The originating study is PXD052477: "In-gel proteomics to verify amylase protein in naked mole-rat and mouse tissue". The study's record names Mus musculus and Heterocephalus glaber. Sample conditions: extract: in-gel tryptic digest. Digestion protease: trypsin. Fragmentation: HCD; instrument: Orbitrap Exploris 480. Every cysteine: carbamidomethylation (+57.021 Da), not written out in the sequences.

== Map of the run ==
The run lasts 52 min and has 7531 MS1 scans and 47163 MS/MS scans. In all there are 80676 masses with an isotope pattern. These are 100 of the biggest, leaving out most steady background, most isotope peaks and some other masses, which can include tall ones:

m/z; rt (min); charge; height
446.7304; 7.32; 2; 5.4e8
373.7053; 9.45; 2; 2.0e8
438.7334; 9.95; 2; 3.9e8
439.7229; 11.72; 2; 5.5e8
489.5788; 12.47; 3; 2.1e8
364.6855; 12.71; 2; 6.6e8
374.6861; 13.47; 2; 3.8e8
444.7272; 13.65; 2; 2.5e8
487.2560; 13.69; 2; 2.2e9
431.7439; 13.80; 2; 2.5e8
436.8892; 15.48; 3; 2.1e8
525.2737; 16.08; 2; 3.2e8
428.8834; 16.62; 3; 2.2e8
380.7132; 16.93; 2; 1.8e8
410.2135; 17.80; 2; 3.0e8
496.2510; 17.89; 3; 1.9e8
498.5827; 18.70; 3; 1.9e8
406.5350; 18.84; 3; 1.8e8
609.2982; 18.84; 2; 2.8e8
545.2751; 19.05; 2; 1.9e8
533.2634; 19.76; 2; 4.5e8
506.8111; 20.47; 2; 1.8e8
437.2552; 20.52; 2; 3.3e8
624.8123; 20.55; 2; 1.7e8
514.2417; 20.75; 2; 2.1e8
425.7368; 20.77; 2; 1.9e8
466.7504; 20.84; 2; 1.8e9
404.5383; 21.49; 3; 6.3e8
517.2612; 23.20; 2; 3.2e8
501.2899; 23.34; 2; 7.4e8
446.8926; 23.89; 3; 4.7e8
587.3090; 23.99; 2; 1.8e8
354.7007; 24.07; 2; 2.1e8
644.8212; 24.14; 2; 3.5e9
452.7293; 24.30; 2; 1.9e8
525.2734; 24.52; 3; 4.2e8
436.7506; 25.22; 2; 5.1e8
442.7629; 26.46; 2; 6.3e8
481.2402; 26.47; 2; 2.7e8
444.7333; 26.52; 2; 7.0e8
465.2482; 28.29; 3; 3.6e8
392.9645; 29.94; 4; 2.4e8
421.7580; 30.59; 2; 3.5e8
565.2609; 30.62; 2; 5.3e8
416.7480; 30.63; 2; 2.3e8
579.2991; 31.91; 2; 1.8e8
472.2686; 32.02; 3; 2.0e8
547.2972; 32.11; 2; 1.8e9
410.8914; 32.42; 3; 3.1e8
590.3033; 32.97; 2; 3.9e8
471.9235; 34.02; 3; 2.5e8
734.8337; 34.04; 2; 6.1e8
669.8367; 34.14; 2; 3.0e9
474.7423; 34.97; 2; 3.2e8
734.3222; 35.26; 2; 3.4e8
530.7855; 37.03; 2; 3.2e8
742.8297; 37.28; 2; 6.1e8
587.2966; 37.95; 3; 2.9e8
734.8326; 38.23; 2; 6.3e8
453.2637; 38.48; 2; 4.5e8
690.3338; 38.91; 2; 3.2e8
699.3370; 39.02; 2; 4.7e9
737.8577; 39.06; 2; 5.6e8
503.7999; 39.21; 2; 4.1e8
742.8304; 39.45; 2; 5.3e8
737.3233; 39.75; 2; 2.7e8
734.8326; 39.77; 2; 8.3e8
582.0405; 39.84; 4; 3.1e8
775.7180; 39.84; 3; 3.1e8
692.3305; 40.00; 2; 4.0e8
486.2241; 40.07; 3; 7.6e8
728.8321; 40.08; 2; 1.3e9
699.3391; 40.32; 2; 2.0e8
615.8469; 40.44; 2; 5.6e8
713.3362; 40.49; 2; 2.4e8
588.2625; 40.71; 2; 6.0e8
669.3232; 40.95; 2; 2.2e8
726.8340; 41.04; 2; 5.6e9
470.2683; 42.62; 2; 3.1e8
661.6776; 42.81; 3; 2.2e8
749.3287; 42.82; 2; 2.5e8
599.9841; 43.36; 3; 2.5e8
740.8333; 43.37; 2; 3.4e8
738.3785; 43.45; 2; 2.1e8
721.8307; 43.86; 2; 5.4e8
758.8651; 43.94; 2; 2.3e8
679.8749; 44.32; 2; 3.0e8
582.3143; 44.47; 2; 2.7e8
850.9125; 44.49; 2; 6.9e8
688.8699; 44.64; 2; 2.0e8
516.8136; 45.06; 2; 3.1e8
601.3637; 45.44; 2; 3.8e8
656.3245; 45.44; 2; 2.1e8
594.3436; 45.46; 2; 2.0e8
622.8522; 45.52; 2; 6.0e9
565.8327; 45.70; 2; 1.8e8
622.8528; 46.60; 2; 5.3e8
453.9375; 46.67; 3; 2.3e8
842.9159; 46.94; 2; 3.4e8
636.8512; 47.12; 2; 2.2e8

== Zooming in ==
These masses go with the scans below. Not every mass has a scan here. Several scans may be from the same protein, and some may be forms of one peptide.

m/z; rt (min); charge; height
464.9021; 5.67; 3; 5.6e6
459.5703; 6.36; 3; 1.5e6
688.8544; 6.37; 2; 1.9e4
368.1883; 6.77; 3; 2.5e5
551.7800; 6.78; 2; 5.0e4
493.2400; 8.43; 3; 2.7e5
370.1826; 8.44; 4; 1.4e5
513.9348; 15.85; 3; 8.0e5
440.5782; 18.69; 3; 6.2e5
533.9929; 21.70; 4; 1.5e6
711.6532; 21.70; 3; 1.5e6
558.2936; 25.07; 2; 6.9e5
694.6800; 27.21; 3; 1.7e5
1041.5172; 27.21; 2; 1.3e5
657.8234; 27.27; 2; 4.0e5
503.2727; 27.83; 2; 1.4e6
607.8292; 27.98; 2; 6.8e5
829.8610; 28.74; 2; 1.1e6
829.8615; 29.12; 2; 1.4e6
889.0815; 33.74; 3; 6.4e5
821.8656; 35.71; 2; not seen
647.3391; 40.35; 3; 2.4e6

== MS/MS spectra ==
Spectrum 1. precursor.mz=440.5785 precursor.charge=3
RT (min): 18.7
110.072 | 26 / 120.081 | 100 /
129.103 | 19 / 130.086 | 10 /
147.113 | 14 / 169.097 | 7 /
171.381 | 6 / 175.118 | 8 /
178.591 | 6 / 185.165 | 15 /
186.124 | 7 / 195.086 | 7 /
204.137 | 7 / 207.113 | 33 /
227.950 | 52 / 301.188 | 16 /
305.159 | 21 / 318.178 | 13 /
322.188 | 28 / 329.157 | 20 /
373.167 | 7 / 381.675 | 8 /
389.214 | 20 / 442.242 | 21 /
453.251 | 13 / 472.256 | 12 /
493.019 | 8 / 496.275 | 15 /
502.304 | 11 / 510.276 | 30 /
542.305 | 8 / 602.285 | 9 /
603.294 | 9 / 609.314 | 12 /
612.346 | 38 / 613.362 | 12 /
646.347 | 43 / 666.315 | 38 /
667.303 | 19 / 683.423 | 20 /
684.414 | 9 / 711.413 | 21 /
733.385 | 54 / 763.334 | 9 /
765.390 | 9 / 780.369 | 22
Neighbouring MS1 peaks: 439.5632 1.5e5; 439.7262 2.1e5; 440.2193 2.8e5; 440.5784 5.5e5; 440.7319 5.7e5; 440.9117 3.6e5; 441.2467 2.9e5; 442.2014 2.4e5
First choice: RGDIIGVHGNPGK
How sure: 99%
Other contenders: none in contention
Peak labels:
147.113  y1+
204.137  y2+
301.188  y3+
472.256  y5+
609.314  y6+
305.159  y6++
765.390  y8+
329.157  b3+
442.242  b4+
612.346  b6+
711.413  b7+
453.251  b9++
510.276  b10++
129.103  y1-H2O+
130.086  y1-NH3+
186.124  y2-H2O+
683.423  a7+
110.072  H immonium

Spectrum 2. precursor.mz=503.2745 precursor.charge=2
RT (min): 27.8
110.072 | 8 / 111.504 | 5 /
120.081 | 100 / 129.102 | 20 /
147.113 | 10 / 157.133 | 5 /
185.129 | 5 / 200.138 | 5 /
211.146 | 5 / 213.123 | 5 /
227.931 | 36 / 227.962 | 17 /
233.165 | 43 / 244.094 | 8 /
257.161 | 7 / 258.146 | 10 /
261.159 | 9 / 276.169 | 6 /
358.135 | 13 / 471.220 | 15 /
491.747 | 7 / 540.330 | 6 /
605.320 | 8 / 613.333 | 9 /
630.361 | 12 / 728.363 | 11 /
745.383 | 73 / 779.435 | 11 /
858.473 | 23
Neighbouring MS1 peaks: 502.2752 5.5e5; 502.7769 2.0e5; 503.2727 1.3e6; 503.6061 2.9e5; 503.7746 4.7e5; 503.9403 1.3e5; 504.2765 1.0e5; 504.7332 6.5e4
First choice: FLDQNLQK
How sure: 85%
Other contenders: none in contention
Peak labels:
147.113  y1+
630.361  y5+
745.383  y6+
858.473  y7+
261.159  b2+
129.102  y1-H2O+
257.161  y2-H2O+
258.146  y2-NH3+
613.333  y5-NH3+
728.363  y6-NH3+
233.165  a2+
244.094  DQ internal
358.135  DQN internal
471.220  LDQN internal
120.081  F immonium

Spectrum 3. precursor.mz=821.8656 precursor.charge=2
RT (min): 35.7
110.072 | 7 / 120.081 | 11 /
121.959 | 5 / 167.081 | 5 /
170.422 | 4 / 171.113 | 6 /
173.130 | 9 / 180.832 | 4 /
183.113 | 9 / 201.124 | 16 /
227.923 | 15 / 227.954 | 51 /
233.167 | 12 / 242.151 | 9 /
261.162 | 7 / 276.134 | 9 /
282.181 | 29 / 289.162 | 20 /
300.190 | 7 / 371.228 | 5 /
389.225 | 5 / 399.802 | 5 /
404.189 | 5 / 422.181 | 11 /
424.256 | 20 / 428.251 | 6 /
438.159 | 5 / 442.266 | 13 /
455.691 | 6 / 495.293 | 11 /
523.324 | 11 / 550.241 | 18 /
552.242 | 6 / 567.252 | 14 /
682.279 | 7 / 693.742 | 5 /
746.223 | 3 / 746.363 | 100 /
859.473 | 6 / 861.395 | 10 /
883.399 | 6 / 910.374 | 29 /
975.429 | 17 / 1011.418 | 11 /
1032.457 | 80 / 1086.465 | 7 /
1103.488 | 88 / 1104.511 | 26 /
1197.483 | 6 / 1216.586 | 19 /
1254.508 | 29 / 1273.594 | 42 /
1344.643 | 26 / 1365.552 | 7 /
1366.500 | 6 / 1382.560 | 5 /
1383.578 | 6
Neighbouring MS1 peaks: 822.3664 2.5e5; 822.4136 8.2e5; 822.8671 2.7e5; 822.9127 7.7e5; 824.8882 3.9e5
First choice: IFQGGETPMDYDGGR
How sure: 99%
Other contenders: none in contention
Peak labels:
289.162  y3+
404.189  y4+
567.252  y5+
682.279  y6+
910.374  y8+
455.691  y8++
1011.418  y9+
1197.483  y11+
1254.508  y12+
1382.560  y13+
261.162  b2+
233.167  a2+
120.081  F immonium
Likely also present: VTVAGLAGNDPVQCSR (2+), giving b2+ 201.124, b3+ 300.190, b4+ 371.228, y3+ 422.181, b5+ 428.251, y4+ 550.241, y6+ 746.363, y7+ 861.395, y8+ 975.429, y9+ 1032.457, y10+ 1103.488, y12+ 1273.594

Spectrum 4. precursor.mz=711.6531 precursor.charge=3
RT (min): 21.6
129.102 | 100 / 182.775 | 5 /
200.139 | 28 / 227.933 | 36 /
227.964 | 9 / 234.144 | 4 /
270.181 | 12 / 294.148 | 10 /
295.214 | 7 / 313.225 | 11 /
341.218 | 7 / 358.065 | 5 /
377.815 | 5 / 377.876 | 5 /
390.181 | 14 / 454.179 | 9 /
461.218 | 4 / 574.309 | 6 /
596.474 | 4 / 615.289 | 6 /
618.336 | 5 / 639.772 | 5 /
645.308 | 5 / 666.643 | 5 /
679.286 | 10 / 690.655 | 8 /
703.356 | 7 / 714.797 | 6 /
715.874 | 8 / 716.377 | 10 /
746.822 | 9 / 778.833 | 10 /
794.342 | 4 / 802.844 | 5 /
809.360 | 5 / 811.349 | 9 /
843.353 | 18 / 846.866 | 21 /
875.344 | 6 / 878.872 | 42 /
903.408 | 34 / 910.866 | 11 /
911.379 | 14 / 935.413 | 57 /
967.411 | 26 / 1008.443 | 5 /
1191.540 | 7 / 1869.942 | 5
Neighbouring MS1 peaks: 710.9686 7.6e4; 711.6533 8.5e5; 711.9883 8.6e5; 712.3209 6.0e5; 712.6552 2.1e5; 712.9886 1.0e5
First choice: AKLAEQAERYDDM(ox)AACM(ox)K
How sure: 90%
Other contenders: none in contention
Peak labels:
294.148  y2+
454.179  y3+
875.344  y14++
910.866  y15++
967.411  y16++
200.139  b2+
313.225  b3+
129.102  y1-H2O+
390.181  y3-CH4SO+
461.218  y4-CH4SO+
679.286  y6-CH4SO+
843.353  y14-CH4SO++
878.872  y15-CH4SO++
935.413  y16-CH4SO++
295.214  b3-H2O+

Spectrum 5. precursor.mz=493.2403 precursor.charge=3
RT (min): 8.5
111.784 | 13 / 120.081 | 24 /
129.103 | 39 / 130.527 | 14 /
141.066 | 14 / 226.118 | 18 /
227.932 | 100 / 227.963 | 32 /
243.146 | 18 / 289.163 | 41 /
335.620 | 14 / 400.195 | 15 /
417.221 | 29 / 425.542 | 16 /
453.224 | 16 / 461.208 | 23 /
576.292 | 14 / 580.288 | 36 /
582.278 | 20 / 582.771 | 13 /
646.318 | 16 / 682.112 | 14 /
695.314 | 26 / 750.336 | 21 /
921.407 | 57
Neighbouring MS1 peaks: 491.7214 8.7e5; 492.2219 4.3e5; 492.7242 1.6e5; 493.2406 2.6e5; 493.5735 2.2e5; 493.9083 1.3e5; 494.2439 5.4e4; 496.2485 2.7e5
First choice: ADKNKPEDYQGGR
How sure: 99%
Other contenders: none in contention
Peak labels:
289.163  y3+
417.221  y4+
580.288  y5+
695.314  y6+
921.407  y8+
461.208  y8++
582.278  y10++
646.318  y11++
400.195  y4-NH3+
243.146  KN internal

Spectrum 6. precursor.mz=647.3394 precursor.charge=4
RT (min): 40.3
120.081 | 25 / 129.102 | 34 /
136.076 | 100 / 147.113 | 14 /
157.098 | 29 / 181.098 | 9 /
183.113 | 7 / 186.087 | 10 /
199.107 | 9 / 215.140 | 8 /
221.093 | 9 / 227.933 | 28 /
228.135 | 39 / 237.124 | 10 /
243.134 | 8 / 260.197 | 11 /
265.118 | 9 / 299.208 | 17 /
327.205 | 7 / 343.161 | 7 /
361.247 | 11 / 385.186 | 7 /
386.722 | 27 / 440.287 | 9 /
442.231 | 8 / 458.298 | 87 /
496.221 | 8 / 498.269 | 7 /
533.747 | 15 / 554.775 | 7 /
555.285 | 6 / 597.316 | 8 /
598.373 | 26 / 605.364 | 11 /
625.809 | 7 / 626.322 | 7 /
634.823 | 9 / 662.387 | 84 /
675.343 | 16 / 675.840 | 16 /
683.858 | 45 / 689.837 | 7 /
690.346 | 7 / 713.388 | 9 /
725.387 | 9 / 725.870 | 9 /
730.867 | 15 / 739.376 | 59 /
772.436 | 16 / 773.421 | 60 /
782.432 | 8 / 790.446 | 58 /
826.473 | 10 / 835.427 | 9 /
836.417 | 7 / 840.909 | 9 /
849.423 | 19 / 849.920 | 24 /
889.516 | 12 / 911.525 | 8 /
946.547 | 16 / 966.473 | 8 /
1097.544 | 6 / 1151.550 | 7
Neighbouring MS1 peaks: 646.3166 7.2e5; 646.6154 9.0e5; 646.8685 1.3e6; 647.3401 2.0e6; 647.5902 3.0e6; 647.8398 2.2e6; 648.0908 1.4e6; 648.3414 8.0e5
First choice: VGAVDADKHQSLAGQYGVQGFPTIK
How sure: 99%
Other contenders: none in contention
Peak labels:
147.113  y1+
260.197  y2+
361.247  y3+
458.298  y4+
605.364  y5+
662.387  y6+
790.446  y7+
889.516  y8+
946.547  y9+
157.098  b2+
228.135  b3+
327.205  b4+
442.231  b5+
554.775  b11++
675.343  b14++
739.376  b15++
849.423  b17++
440.287  y4-H2O+
772.436  y7-H2O+
773.421  y7-NH3+
386.722  y7-H2O++
730.867  b15-NH3++
840.909  b17-NH3++
129.102  a2+
299.208  a4+
181.098  PT-H2O internal
186.087  GQ internal
199.107  PT internal
215.140  TI internal
221.093  YG internal
343.161  GAVD internal
120.081  F immonium
136.076  Y immonium
675.840  b14++ isotope
849.920  b17++ isotope

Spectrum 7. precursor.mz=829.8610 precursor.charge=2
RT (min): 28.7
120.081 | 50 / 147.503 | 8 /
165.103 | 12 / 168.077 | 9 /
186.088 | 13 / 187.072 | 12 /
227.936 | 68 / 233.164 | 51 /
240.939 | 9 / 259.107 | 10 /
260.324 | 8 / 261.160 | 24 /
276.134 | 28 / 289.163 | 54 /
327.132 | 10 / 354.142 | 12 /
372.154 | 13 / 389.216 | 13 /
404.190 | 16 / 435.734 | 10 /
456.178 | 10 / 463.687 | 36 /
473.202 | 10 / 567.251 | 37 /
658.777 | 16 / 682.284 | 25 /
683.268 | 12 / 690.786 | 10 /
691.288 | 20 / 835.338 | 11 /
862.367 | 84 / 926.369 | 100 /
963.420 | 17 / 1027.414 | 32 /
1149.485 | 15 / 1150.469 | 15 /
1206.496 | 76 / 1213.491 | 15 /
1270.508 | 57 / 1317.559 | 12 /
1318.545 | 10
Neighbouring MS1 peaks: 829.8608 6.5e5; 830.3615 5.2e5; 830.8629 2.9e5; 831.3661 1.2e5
Against scan 3, this peptide measures about 15.99 Da heavier. Shared peaks include scan 3's b2+, y3+, y4+, y5+ and y6+. Shifted by that mass, divided by the ion's charge: scan 3's y8+ to 926.369, y8++ to 463.687, y9+ to 1027.414, y11+ to 1213.491, y12+ to 1270.508.
First choice: IFQGGETPM(ox)DYDGGR
How sure: 99%
Other contenders: none in contention
Peak labels:
289.163  y3+
404.190  y4+
567.251  y5+
682.284  y6+
926.369  y8+
463.687  y8++
1027.414  y9+
1213.491  y11+
1270.508  y12+
261.160  b2+
389.216  b3+
862.367  y8-CH4SO+
963.420  y9-CH4SO+
1149.485  y11-CH4SO+
1206.496  y12-CH4SO+
690.786  y13-H2O++
233.164  a2+
186.088  QG internal
187.072  GE internal
276.134  FQ internal
372.154  QGGE internal
120.081  F immonium

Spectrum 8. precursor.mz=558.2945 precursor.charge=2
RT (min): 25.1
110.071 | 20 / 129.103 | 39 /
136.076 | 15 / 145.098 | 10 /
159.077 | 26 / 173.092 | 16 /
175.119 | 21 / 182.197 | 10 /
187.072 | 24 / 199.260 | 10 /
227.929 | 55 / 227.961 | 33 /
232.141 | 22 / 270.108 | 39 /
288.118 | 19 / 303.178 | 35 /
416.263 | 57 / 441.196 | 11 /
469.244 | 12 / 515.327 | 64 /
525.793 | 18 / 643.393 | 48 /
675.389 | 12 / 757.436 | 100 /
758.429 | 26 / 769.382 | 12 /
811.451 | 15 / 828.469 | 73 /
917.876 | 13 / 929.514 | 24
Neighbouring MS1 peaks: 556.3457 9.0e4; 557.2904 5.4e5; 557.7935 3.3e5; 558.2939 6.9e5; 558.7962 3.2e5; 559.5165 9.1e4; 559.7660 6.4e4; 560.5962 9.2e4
First choice: DATANQVLAGR
How sure: 99%
Other contenders: none in contention
Peak labels:
175.119  y1+
232.141  y2+
303.178  y3+
416.263  y4+
515.327  y5+
643.393  y6+
757.436  y7+
828.469  y8+
929.514  y9+
187.072  b2+
288.118  b3+
811.451  y8-NH3+
270.108  b3-H2O+
159.077  a2+
145.098  AT-CO internal
173.092  AT internal

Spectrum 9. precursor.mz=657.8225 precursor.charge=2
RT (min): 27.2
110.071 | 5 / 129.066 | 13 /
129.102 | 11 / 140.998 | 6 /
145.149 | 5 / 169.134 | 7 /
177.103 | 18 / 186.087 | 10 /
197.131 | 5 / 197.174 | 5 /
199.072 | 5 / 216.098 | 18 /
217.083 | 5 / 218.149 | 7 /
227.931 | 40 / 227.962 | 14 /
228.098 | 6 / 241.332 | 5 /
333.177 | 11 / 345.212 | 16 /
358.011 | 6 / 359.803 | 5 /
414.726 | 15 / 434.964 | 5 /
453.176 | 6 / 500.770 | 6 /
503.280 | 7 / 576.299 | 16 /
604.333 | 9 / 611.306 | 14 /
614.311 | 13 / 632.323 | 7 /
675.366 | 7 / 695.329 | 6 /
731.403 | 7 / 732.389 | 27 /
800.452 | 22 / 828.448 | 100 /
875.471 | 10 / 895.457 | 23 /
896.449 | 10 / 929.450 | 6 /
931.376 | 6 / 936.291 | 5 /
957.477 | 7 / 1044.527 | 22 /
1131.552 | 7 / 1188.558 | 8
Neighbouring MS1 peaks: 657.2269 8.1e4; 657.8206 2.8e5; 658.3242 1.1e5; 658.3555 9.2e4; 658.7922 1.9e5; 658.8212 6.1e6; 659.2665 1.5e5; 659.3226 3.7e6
First choice: GFSQYGVSGSPTK
How sure: 90%
Other contenders: none in contention
Peak labels:
345.212  y3+
576.299  y6+
675.366  y7+
732.389  y8+
895.457  y9+
129.102  y1-H2O+
177.103  a2+

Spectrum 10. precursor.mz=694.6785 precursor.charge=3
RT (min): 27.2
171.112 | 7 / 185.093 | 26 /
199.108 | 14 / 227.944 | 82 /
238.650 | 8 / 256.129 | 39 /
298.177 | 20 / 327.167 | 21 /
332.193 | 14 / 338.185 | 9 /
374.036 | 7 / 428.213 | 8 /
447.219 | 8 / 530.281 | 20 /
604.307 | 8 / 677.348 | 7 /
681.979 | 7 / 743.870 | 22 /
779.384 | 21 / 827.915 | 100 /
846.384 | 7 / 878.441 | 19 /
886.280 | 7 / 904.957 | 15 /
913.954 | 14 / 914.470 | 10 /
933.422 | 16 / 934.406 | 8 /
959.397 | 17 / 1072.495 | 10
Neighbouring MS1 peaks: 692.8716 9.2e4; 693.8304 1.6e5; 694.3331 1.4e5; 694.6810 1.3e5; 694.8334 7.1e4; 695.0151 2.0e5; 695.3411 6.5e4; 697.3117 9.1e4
First choice: (ac)-AAAATPAPGGTDARVEQETAR
How sure: 90%
Other contenders: none in contention
Peak labels:
604.307  y5+
530.281  y9++
743.870  y14++
779.384  y15++
827.915  y16++
878.441  y17++
913.954  y18++
185.093  b2+
256.129  b3+
327.167  b4+
428.213  b5+
904.957  y18-H2O++
171.112  TP-CO internal
199.108  TP internal

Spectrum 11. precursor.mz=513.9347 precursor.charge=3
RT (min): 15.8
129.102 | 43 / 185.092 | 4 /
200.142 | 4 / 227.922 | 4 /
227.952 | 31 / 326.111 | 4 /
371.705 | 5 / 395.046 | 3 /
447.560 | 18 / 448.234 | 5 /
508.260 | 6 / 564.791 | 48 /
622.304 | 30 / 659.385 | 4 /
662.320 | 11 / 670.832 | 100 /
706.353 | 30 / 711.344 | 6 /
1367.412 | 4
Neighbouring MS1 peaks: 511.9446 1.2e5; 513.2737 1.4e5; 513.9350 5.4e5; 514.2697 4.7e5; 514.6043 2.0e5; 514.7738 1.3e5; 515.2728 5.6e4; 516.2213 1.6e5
First choice: KAPDSGLEQEGRRP
How sure: 90%
Other contenders: none in contention
Peak labels:
371.705  y6++
564.791  y10++
622.304  y11++
670.832  y12++
447.560  y12+++
706.353  y13++
200.142  b2+
662.320  y12-NH3++
508.260  precursor-NH3+++

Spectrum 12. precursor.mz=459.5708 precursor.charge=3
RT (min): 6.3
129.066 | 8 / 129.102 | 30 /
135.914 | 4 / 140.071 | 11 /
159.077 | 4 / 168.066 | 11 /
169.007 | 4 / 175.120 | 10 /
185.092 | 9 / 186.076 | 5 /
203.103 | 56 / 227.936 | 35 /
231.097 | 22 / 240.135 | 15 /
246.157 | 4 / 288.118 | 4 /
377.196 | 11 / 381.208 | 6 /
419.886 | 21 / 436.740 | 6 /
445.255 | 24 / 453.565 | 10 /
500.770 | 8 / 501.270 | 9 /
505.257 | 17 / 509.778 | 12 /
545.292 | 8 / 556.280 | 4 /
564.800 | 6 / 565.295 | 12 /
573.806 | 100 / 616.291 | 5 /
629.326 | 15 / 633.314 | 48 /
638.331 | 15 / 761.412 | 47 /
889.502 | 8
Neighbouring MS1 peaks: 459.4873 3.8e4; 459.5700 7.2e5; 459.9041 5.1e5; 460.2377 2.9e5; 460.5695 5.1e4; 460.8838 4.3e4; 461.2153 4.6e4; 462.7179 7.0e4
First choice: TEGAEKKQQMAR
How sure: 99%
Other contenders: none in contention
Peak labels:
175.120  y1+
246.157  y2+
377.196  y3+
505.257  y4+
633.314  y5+
761.412  y6+
381.208  y6++
889.502  y7+
445.255  y7++
509.778  y8++
545.292  y9++
573.806  y10++
638.331  y11++
231.097  b2+
288.118  b3+
616.291  b6+
436.740  y7-NH3++
500.770  y8-H2O++
501.270  y8-NH3++
564.800  y10-H2O++
565.295  y10-NH3++
629.326  y11-H2O++
203.103  a2+
453.565  precursor-H2O+++
129.066  GA internal

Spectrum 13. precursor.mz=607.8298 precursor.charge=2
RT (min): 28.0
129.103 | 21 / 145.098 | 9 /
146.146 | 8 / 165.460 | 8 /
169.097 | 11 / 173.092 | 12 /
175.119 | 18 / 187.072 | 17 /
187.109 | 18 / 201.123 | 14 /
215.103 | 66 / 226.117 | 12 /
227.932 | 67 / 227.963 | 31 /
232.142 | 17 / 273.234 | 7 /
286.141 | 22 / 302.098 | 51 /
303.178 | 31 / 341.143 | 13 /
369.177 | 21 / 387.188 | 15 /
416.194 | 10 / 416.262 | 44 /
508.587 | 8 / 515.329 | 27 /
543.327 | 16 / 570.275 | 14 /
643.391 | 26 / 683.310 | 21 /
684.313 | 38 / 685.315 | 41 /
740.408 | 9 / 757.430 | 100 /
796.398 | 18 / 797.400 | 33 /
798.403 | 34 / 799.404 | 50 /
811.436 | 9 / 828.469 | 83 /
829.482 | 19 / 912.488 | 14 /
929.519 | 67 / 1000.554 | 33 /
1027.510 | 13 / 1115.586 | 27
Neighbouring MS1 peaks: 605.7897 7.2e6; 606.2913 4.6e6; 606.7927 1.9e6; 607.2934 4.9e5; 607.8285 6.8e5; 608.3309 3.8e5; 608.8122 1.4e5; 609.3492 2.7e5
Compared with scan 8, this peptide measures about 99.07 Da heavier. Recurring here: scan 8's y2+, y3+, y4+, y5+, y6+, y7+, y8+ and y9+. Shifted by that mass: that scan's b2+ to 286.141 (b3+ here), b3+ to 387.188 (b4+ here).
First choice: VDATANQVLAGR
How sure: 99%
Other contenders: none in contention
Peak labels:
175.119  y1+
232.142  y2+
303.178  y3+
416.262  y4+
515.329  y5+
643.391  y6+
757.430  y7+
828.469  y8+
929.519  y9+
1000.554  y10+
1115.586  y11+
215.103  b2+
286.141  b3+
387.188  b4+
799.404  b8+
912.488  b9+
740.408  y7-NH3+
811.436  y8-NH3+
369.177  b4-H2O+
683.310  b7-NH3+
187.109  a2+
145.098  AT-CO internal
173.092  AT internal
187.072  DA internal

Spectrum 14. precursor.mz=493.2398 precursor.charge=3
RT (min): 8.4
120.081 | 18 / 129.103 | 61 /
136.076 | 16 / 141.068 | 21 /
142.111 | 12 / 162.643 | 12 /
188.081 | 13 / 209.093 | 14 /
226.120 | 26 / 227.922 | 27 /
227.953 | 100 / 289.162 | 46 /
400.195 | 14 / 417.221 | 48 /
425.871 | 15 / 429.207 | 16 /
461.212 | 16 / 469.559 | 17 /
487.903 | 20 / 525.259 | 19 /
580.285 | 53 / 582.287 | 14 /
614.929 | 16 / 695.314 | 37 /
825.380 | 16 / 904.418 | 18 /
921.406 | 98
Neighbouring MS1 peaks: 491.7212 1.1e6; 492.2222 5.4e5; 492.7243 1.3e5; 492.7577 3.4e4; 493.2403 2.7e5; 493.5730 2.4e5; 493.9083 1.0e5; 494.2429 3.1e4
The same precursor as scan 5 and at about the same time. The peaks in common include that scan's y3+, y4+, y5+, y6+, y8+, y8++ and y10++.
First choice: ADKNKPEDYQGGR
How sure: 99%
Other contenders: none in contention
Peak labels:
289.162  y3+
417.221  y4+
580.285  y5+
695.314  y6+
921.406  y8+
461.212  y8++
525.259  y9++
582.287  y10++
469.559  y12+++
429.207  b4+
400.195  y4-NH3+
136.076  Y immonium

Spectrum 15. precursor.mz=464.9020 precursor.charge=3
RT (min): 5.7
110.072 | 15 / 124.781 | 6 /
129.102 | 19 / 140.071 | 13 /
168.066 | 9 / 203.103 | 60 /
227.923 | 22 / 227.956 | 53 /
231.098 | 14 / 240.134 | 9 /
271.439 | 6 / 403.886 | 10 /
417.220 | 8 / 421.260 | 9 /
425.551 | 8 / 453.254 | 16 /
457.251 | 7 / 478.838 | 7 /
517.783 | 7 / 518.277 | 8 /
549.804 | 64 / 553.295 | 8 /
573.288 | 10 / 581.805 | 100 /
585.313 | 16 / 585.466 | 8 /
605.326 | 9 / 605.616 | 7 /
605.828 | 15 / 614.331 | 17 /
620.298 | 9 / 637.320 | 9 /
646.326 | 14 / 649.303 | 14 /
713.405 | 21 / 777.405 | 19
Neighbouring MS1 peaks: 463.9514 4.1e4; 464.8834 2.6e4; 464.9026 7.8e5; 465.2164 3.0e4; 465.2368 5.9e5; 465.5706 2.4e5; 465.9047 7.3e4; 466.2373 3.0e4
Relative to scan 12, this peptide measures about 15.99 Da heavier. Shared peaks include that scan's b2+. Moved by the same mass, divided by the ion's charge: scan 12's y6+ to 777.405, y7++ to 453.254, y9++ to 553.295, y10++ to 581.805, y11++ to 646.326.
First choice: TEGAEKKQQM(ox)AR
How sure: 99%
Other contenders: none in contention
Peak labels:
777.405  y6+
453.254  y7++
553.295  y9++
581.805  y10++
646.326  y11++
231.098  b2+
457.251  y4-CH4SO+
585.313  y5-CH4SO+
713.405  y6-CH4SO+
549.804  y10-CH4SO++
573.288  y10-NH3++
614.331  y11-CH4SO++
637.320  y11-H2O++
203.103  a2+

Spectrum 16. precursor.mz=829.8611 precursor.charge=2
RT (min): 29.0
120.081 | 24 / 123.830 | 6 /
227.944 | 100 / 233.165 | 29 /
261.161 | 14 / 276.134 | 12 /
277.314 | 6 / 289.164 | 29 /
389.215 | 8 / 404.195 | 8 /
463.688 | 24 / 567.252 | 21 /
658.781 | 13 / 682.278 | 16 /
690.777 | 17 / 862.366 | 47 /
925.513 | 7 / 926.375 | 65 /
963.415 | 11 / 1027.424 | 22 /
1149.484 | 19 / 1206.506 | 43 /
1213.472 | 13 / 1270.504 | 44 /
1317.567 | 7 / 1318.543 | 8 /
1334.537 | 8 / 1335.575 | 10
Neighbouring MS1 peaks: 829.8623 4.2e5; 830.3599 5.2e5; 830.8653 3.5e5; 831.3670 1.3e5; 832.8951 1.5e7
Same precursor as scan 7 and at about the same time. Shared peaks include that scan's y4+, y5+, y6+, y8+, y8++, y9+, y11+ and y12+.
First choice: IFQGGETPM(ox)DYDGGR
How sure: 99%
Other contenders: none in contention
Peak labels:
289.164  y3+
404.195  y4+
567.252  y5+
682.278  y6+
926.375  y8+
463.688  y8++
1027.424  y9+
1213.472  y11+
1270.504  y12+
261.161  b2+
389.215  b3+
862.366  y8-CH4SO+
963.415  y9-CH4SO+
1149.484  y11-CH4SO+
1206.506  y12-CH4SO+
690.777  y13-H2O++
233.165  a2+
276.134  FQ internal
120.081  F immonium

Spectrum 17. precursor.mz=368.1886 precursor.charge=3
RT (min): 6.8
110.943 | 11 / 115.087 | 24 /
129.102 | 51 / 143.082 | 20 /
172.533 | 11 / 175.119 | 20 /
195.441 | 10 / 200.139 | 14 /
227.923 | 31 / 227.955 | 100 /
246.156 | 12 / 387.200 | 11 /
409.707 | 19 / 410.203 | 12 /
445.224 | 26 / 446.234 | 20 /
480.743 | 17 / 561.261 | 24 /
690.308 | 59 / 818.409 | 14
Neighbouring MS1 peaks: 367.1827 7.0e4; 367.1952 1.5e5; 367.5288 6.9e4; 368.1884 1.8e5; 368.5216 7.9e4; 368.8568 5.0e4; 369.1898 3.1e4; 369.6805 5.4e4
First choice: AAAAKEDAEAR
How sure: 99%
Other contenders: none in contention
Peak labels:
175.119  y1+
246.156  y2+
446.234  y4+
561.261  y5+
690.308  y6+
818.409  y7+
409.707  y7++
445.224  y8++
480.743  y9++
143.082  b2+
115.087  a2+
200.139  AK internal

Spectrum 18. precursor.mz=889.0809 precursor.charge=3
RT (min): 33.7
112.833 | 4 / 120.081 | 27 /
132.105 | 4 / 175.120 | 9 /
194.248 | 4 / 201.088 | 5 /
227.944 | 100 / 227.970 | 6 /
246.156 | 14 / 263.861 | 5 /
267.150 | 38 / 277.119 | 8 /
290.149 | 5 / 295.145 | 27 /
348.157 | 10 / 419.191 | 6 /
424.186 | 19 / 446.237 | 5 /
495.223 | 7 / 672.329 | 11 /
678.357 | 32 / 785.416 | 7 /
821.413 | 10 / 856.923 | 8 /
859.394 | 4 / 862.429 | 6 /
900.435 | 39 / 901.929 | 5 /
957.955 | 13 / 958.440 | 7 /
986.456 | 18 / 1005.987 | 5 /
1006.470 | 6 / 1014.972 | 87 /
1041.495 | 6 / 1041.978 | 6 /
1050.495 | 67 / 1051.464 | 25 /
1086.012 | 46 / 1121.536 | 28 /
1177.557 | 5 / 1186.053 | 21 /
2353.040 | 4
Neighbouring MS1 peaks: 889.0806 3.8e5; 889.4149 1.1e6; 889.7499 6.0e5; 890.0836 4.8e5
First choice: FFEAAAGGDSAGNDTGQQRLPEAEAR
How sure: 99%
Other contenders: none in contention
Peak labels:
175.120  y1+
246.156  y2+
446.237  y4+
672.329  y6+
785.416  y7+
678.357  y12++
821.413  y15++
856.923  y16++
900.435  y17++
957.955  y18++
986.456  y19++
1014.972  y20++
1050.495  y21++
1086.012  y22++
1121.536  y23++
1186.053  y24++
295.145  b2+
424.186  b3+
495.223  b4+
1006.470  y20-NH3++
1041.495  y21-H2O++
1041.978  y21-NH3++
267.150  a2+
201.088  EA internal
277.119  FE internal
348.157  FEA internal
419.191  FEAA internal
120.081  F immonium

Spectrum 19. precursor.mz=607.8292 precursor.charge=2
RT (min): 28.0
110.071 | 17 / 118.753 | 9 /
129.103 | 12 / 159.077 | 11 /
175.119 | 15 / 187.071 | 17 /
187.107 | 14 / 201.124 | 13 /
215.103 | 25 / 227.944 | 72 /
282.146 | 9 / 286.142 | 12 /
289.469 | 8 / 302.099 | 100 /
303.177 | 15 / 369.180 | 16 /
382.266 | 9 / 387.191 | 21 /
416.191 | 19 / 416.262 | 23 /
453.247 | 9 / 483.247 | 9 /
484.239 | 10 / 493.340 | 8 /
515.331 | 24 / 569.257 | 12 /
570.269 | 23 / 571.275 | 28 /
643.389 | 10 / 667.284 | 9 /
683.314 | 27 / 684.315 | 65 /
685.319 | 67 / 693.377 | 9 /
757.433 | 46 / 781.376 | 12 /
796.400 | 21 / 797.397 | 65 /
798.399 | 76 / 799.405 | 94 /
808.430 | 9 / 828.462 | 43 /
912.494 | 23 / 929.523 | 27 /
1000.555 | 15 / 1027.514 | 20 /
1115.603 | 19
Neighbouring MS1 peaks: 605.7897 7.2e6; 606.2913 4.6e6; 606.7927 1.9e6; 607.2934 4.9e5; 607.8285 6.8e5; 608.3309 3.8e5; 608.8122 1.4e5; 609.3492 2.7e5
Same precursor as scan 13 and at about the same time. The peaks in common include that scan's y4+, y5+, y6+, y7+, y8+, y9+, y10+ and y11+.
First choice: VDATANQVLAGR
How sure: 99%
Other contenders: none in contention
Peak labels:
175.119  y1+
303.177  y3+
416.262  y4+
515.331  y5+
643.389  y6+
757.433  y7+
828.462  y8+
929.523  y9+
1000.555  y10+
1115.603  y11+
215.103  b2+
286.142  b3+
387.191  b4+
799.405  b8+
912.494  b9+
369.180  b4-H2O+
781.376  b8-H2O+
187.107  a2+

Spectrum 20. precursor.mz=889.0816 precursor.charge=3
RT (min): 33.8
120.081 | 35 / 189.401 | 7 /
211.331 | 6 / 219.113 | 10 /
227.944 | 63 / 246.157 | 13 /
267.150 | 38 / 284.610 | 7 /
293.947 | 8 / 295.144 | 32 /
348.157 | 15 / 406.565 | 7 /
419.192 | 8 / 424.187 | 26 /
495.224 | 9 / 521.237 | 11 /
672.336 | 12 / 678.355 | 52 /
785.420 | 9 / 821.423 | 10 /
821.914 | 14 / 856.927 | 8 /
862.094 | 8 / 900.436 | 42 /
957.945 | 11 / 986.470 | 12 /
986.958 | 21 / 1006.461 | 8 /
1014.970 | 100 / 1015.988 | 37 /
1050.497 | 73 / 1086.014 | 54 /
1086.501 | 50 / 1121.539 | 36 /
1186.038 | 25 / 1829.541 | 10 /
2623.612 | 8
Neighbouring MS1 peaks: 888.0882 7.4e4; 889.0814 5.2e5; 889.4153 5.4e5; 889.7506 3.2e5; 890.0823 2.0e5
The same precursor as scan 18 and at about the same time. Recurring here: scan 18's y17++, y18++, y19++, y20++, y21++, y22++, y23++ and y24++.
First choice: FFEAAAGGDSAGNDTGQQRLPEAEAR
How sure: 99%
Other contenders: none in contention
Peak labels:
246.157  y2+
672.336  y6+
785.420  y7+
678.355  y12++
856.927  y16++
900.436  y17++
957.945  y18++
986.470  y19++
1014.970  y20++
1050.497  y21++
1086.014  y22++
1121.539  y23++
1186.038  y24++
295.144  b2+
424.187  b3+
495.224  b4+
1006.461  y20-NH3++
267.150  a2+
348.157  FEA internal
419.192  FEAA internal
120.081  F immonium

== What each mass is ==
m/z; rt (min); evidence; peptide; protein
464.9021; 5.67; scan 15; TEGAEKKQQM(ox)AR; Ywhaz
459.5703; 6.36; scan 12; TEGAEKKQQMAR; Ywhaz
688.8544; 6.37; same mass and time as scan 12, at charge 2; TEGAEKKQQMAR; Ywhaz
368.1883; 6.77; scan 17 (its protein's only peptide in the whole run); AAAAKEDAEAR; Hdgf (rests on one peptide)
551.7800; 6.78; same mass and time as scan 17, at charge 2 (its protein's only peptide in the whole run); AAAAKEDAEAR; Hdgf (rests on one peptide)
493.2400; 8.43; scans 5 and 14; ADKNKPEDYQGGR; PDIA6
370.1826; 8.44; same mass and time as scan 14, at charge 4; ADKNKPEDYQGGR; PDIA6
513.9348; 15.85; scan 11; KAPDSGLEQEGRRP; Misp3
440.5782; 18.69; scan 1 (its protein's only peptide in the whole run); RGDIIGVHGNPGK; Kars (rests on one peptide)
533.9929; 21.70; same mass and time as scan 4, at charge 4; AKLAEQAERYDDM(ox)AACM(ox)K; Ywhaz
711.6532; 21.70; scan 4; AKLAEQAERYDDM(ox)AACM(ox)K; Ywhaz
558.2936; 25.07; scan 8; DATANQVLAGR; PDIA6
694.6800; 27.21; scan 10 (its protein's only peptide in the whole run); (ac)-AAAATPAPGGTDARVEQETAR; Pgm2 (rests on one peptide)
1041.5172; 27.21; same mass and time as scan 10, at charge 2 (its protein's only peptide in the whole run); (ac)-AAAATPAPGGTDARVEQETAR; Pgm2 (rests on one peptide)
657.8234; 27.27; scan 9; GFSQYGVSGSPTK; Mios
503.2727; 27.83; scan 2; FLDQNLQK; -
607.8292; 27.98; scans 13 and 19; VDATANQVLAGR; PDIA6
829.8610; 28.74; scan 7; IFQGGETPM(ox)DYDGGR; PDIA6
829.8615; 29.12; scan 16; IFQGGETPM(ox)DYDGGR; PDIA6
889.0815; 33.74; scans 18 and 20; FFEAAAGGDSAGNDTGQQRLPEAEAR; Misp3
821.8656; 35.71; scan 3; IFQGGETPMDYDGGR; PDIA6
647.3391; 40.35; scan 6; VGAVDADKHQSLAGQYGVQGFPTIK; PDIA6

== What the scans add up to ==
- Scans 3, 5, 6, 7, 8, 13, 14, 16 and 19: 5 peptides of Protein disulfide-isomerase A6 (PDIA6, A0A0P6JU53, Heterocephalus glaber). These scans cover residues 78-102, 106-118, 220-231 and 242-256 of its 440 residues.
- Scans 4, 12 and 15: 2 peptides of 14-3-3 protein zeta/delta (Ywhaz, P63101, Mus musculus). These scans cover residues 10-27 and 69-80 of its 245 residues.
- Scans 11, 18 and 20: 2 peptides of Uncharacterized protein MISP3 isoform X1 (Misp3, A0AAX6QGB9, Heterocephalus glaber). These scans cover residues 102-127 and 203-216 of its 216 residues.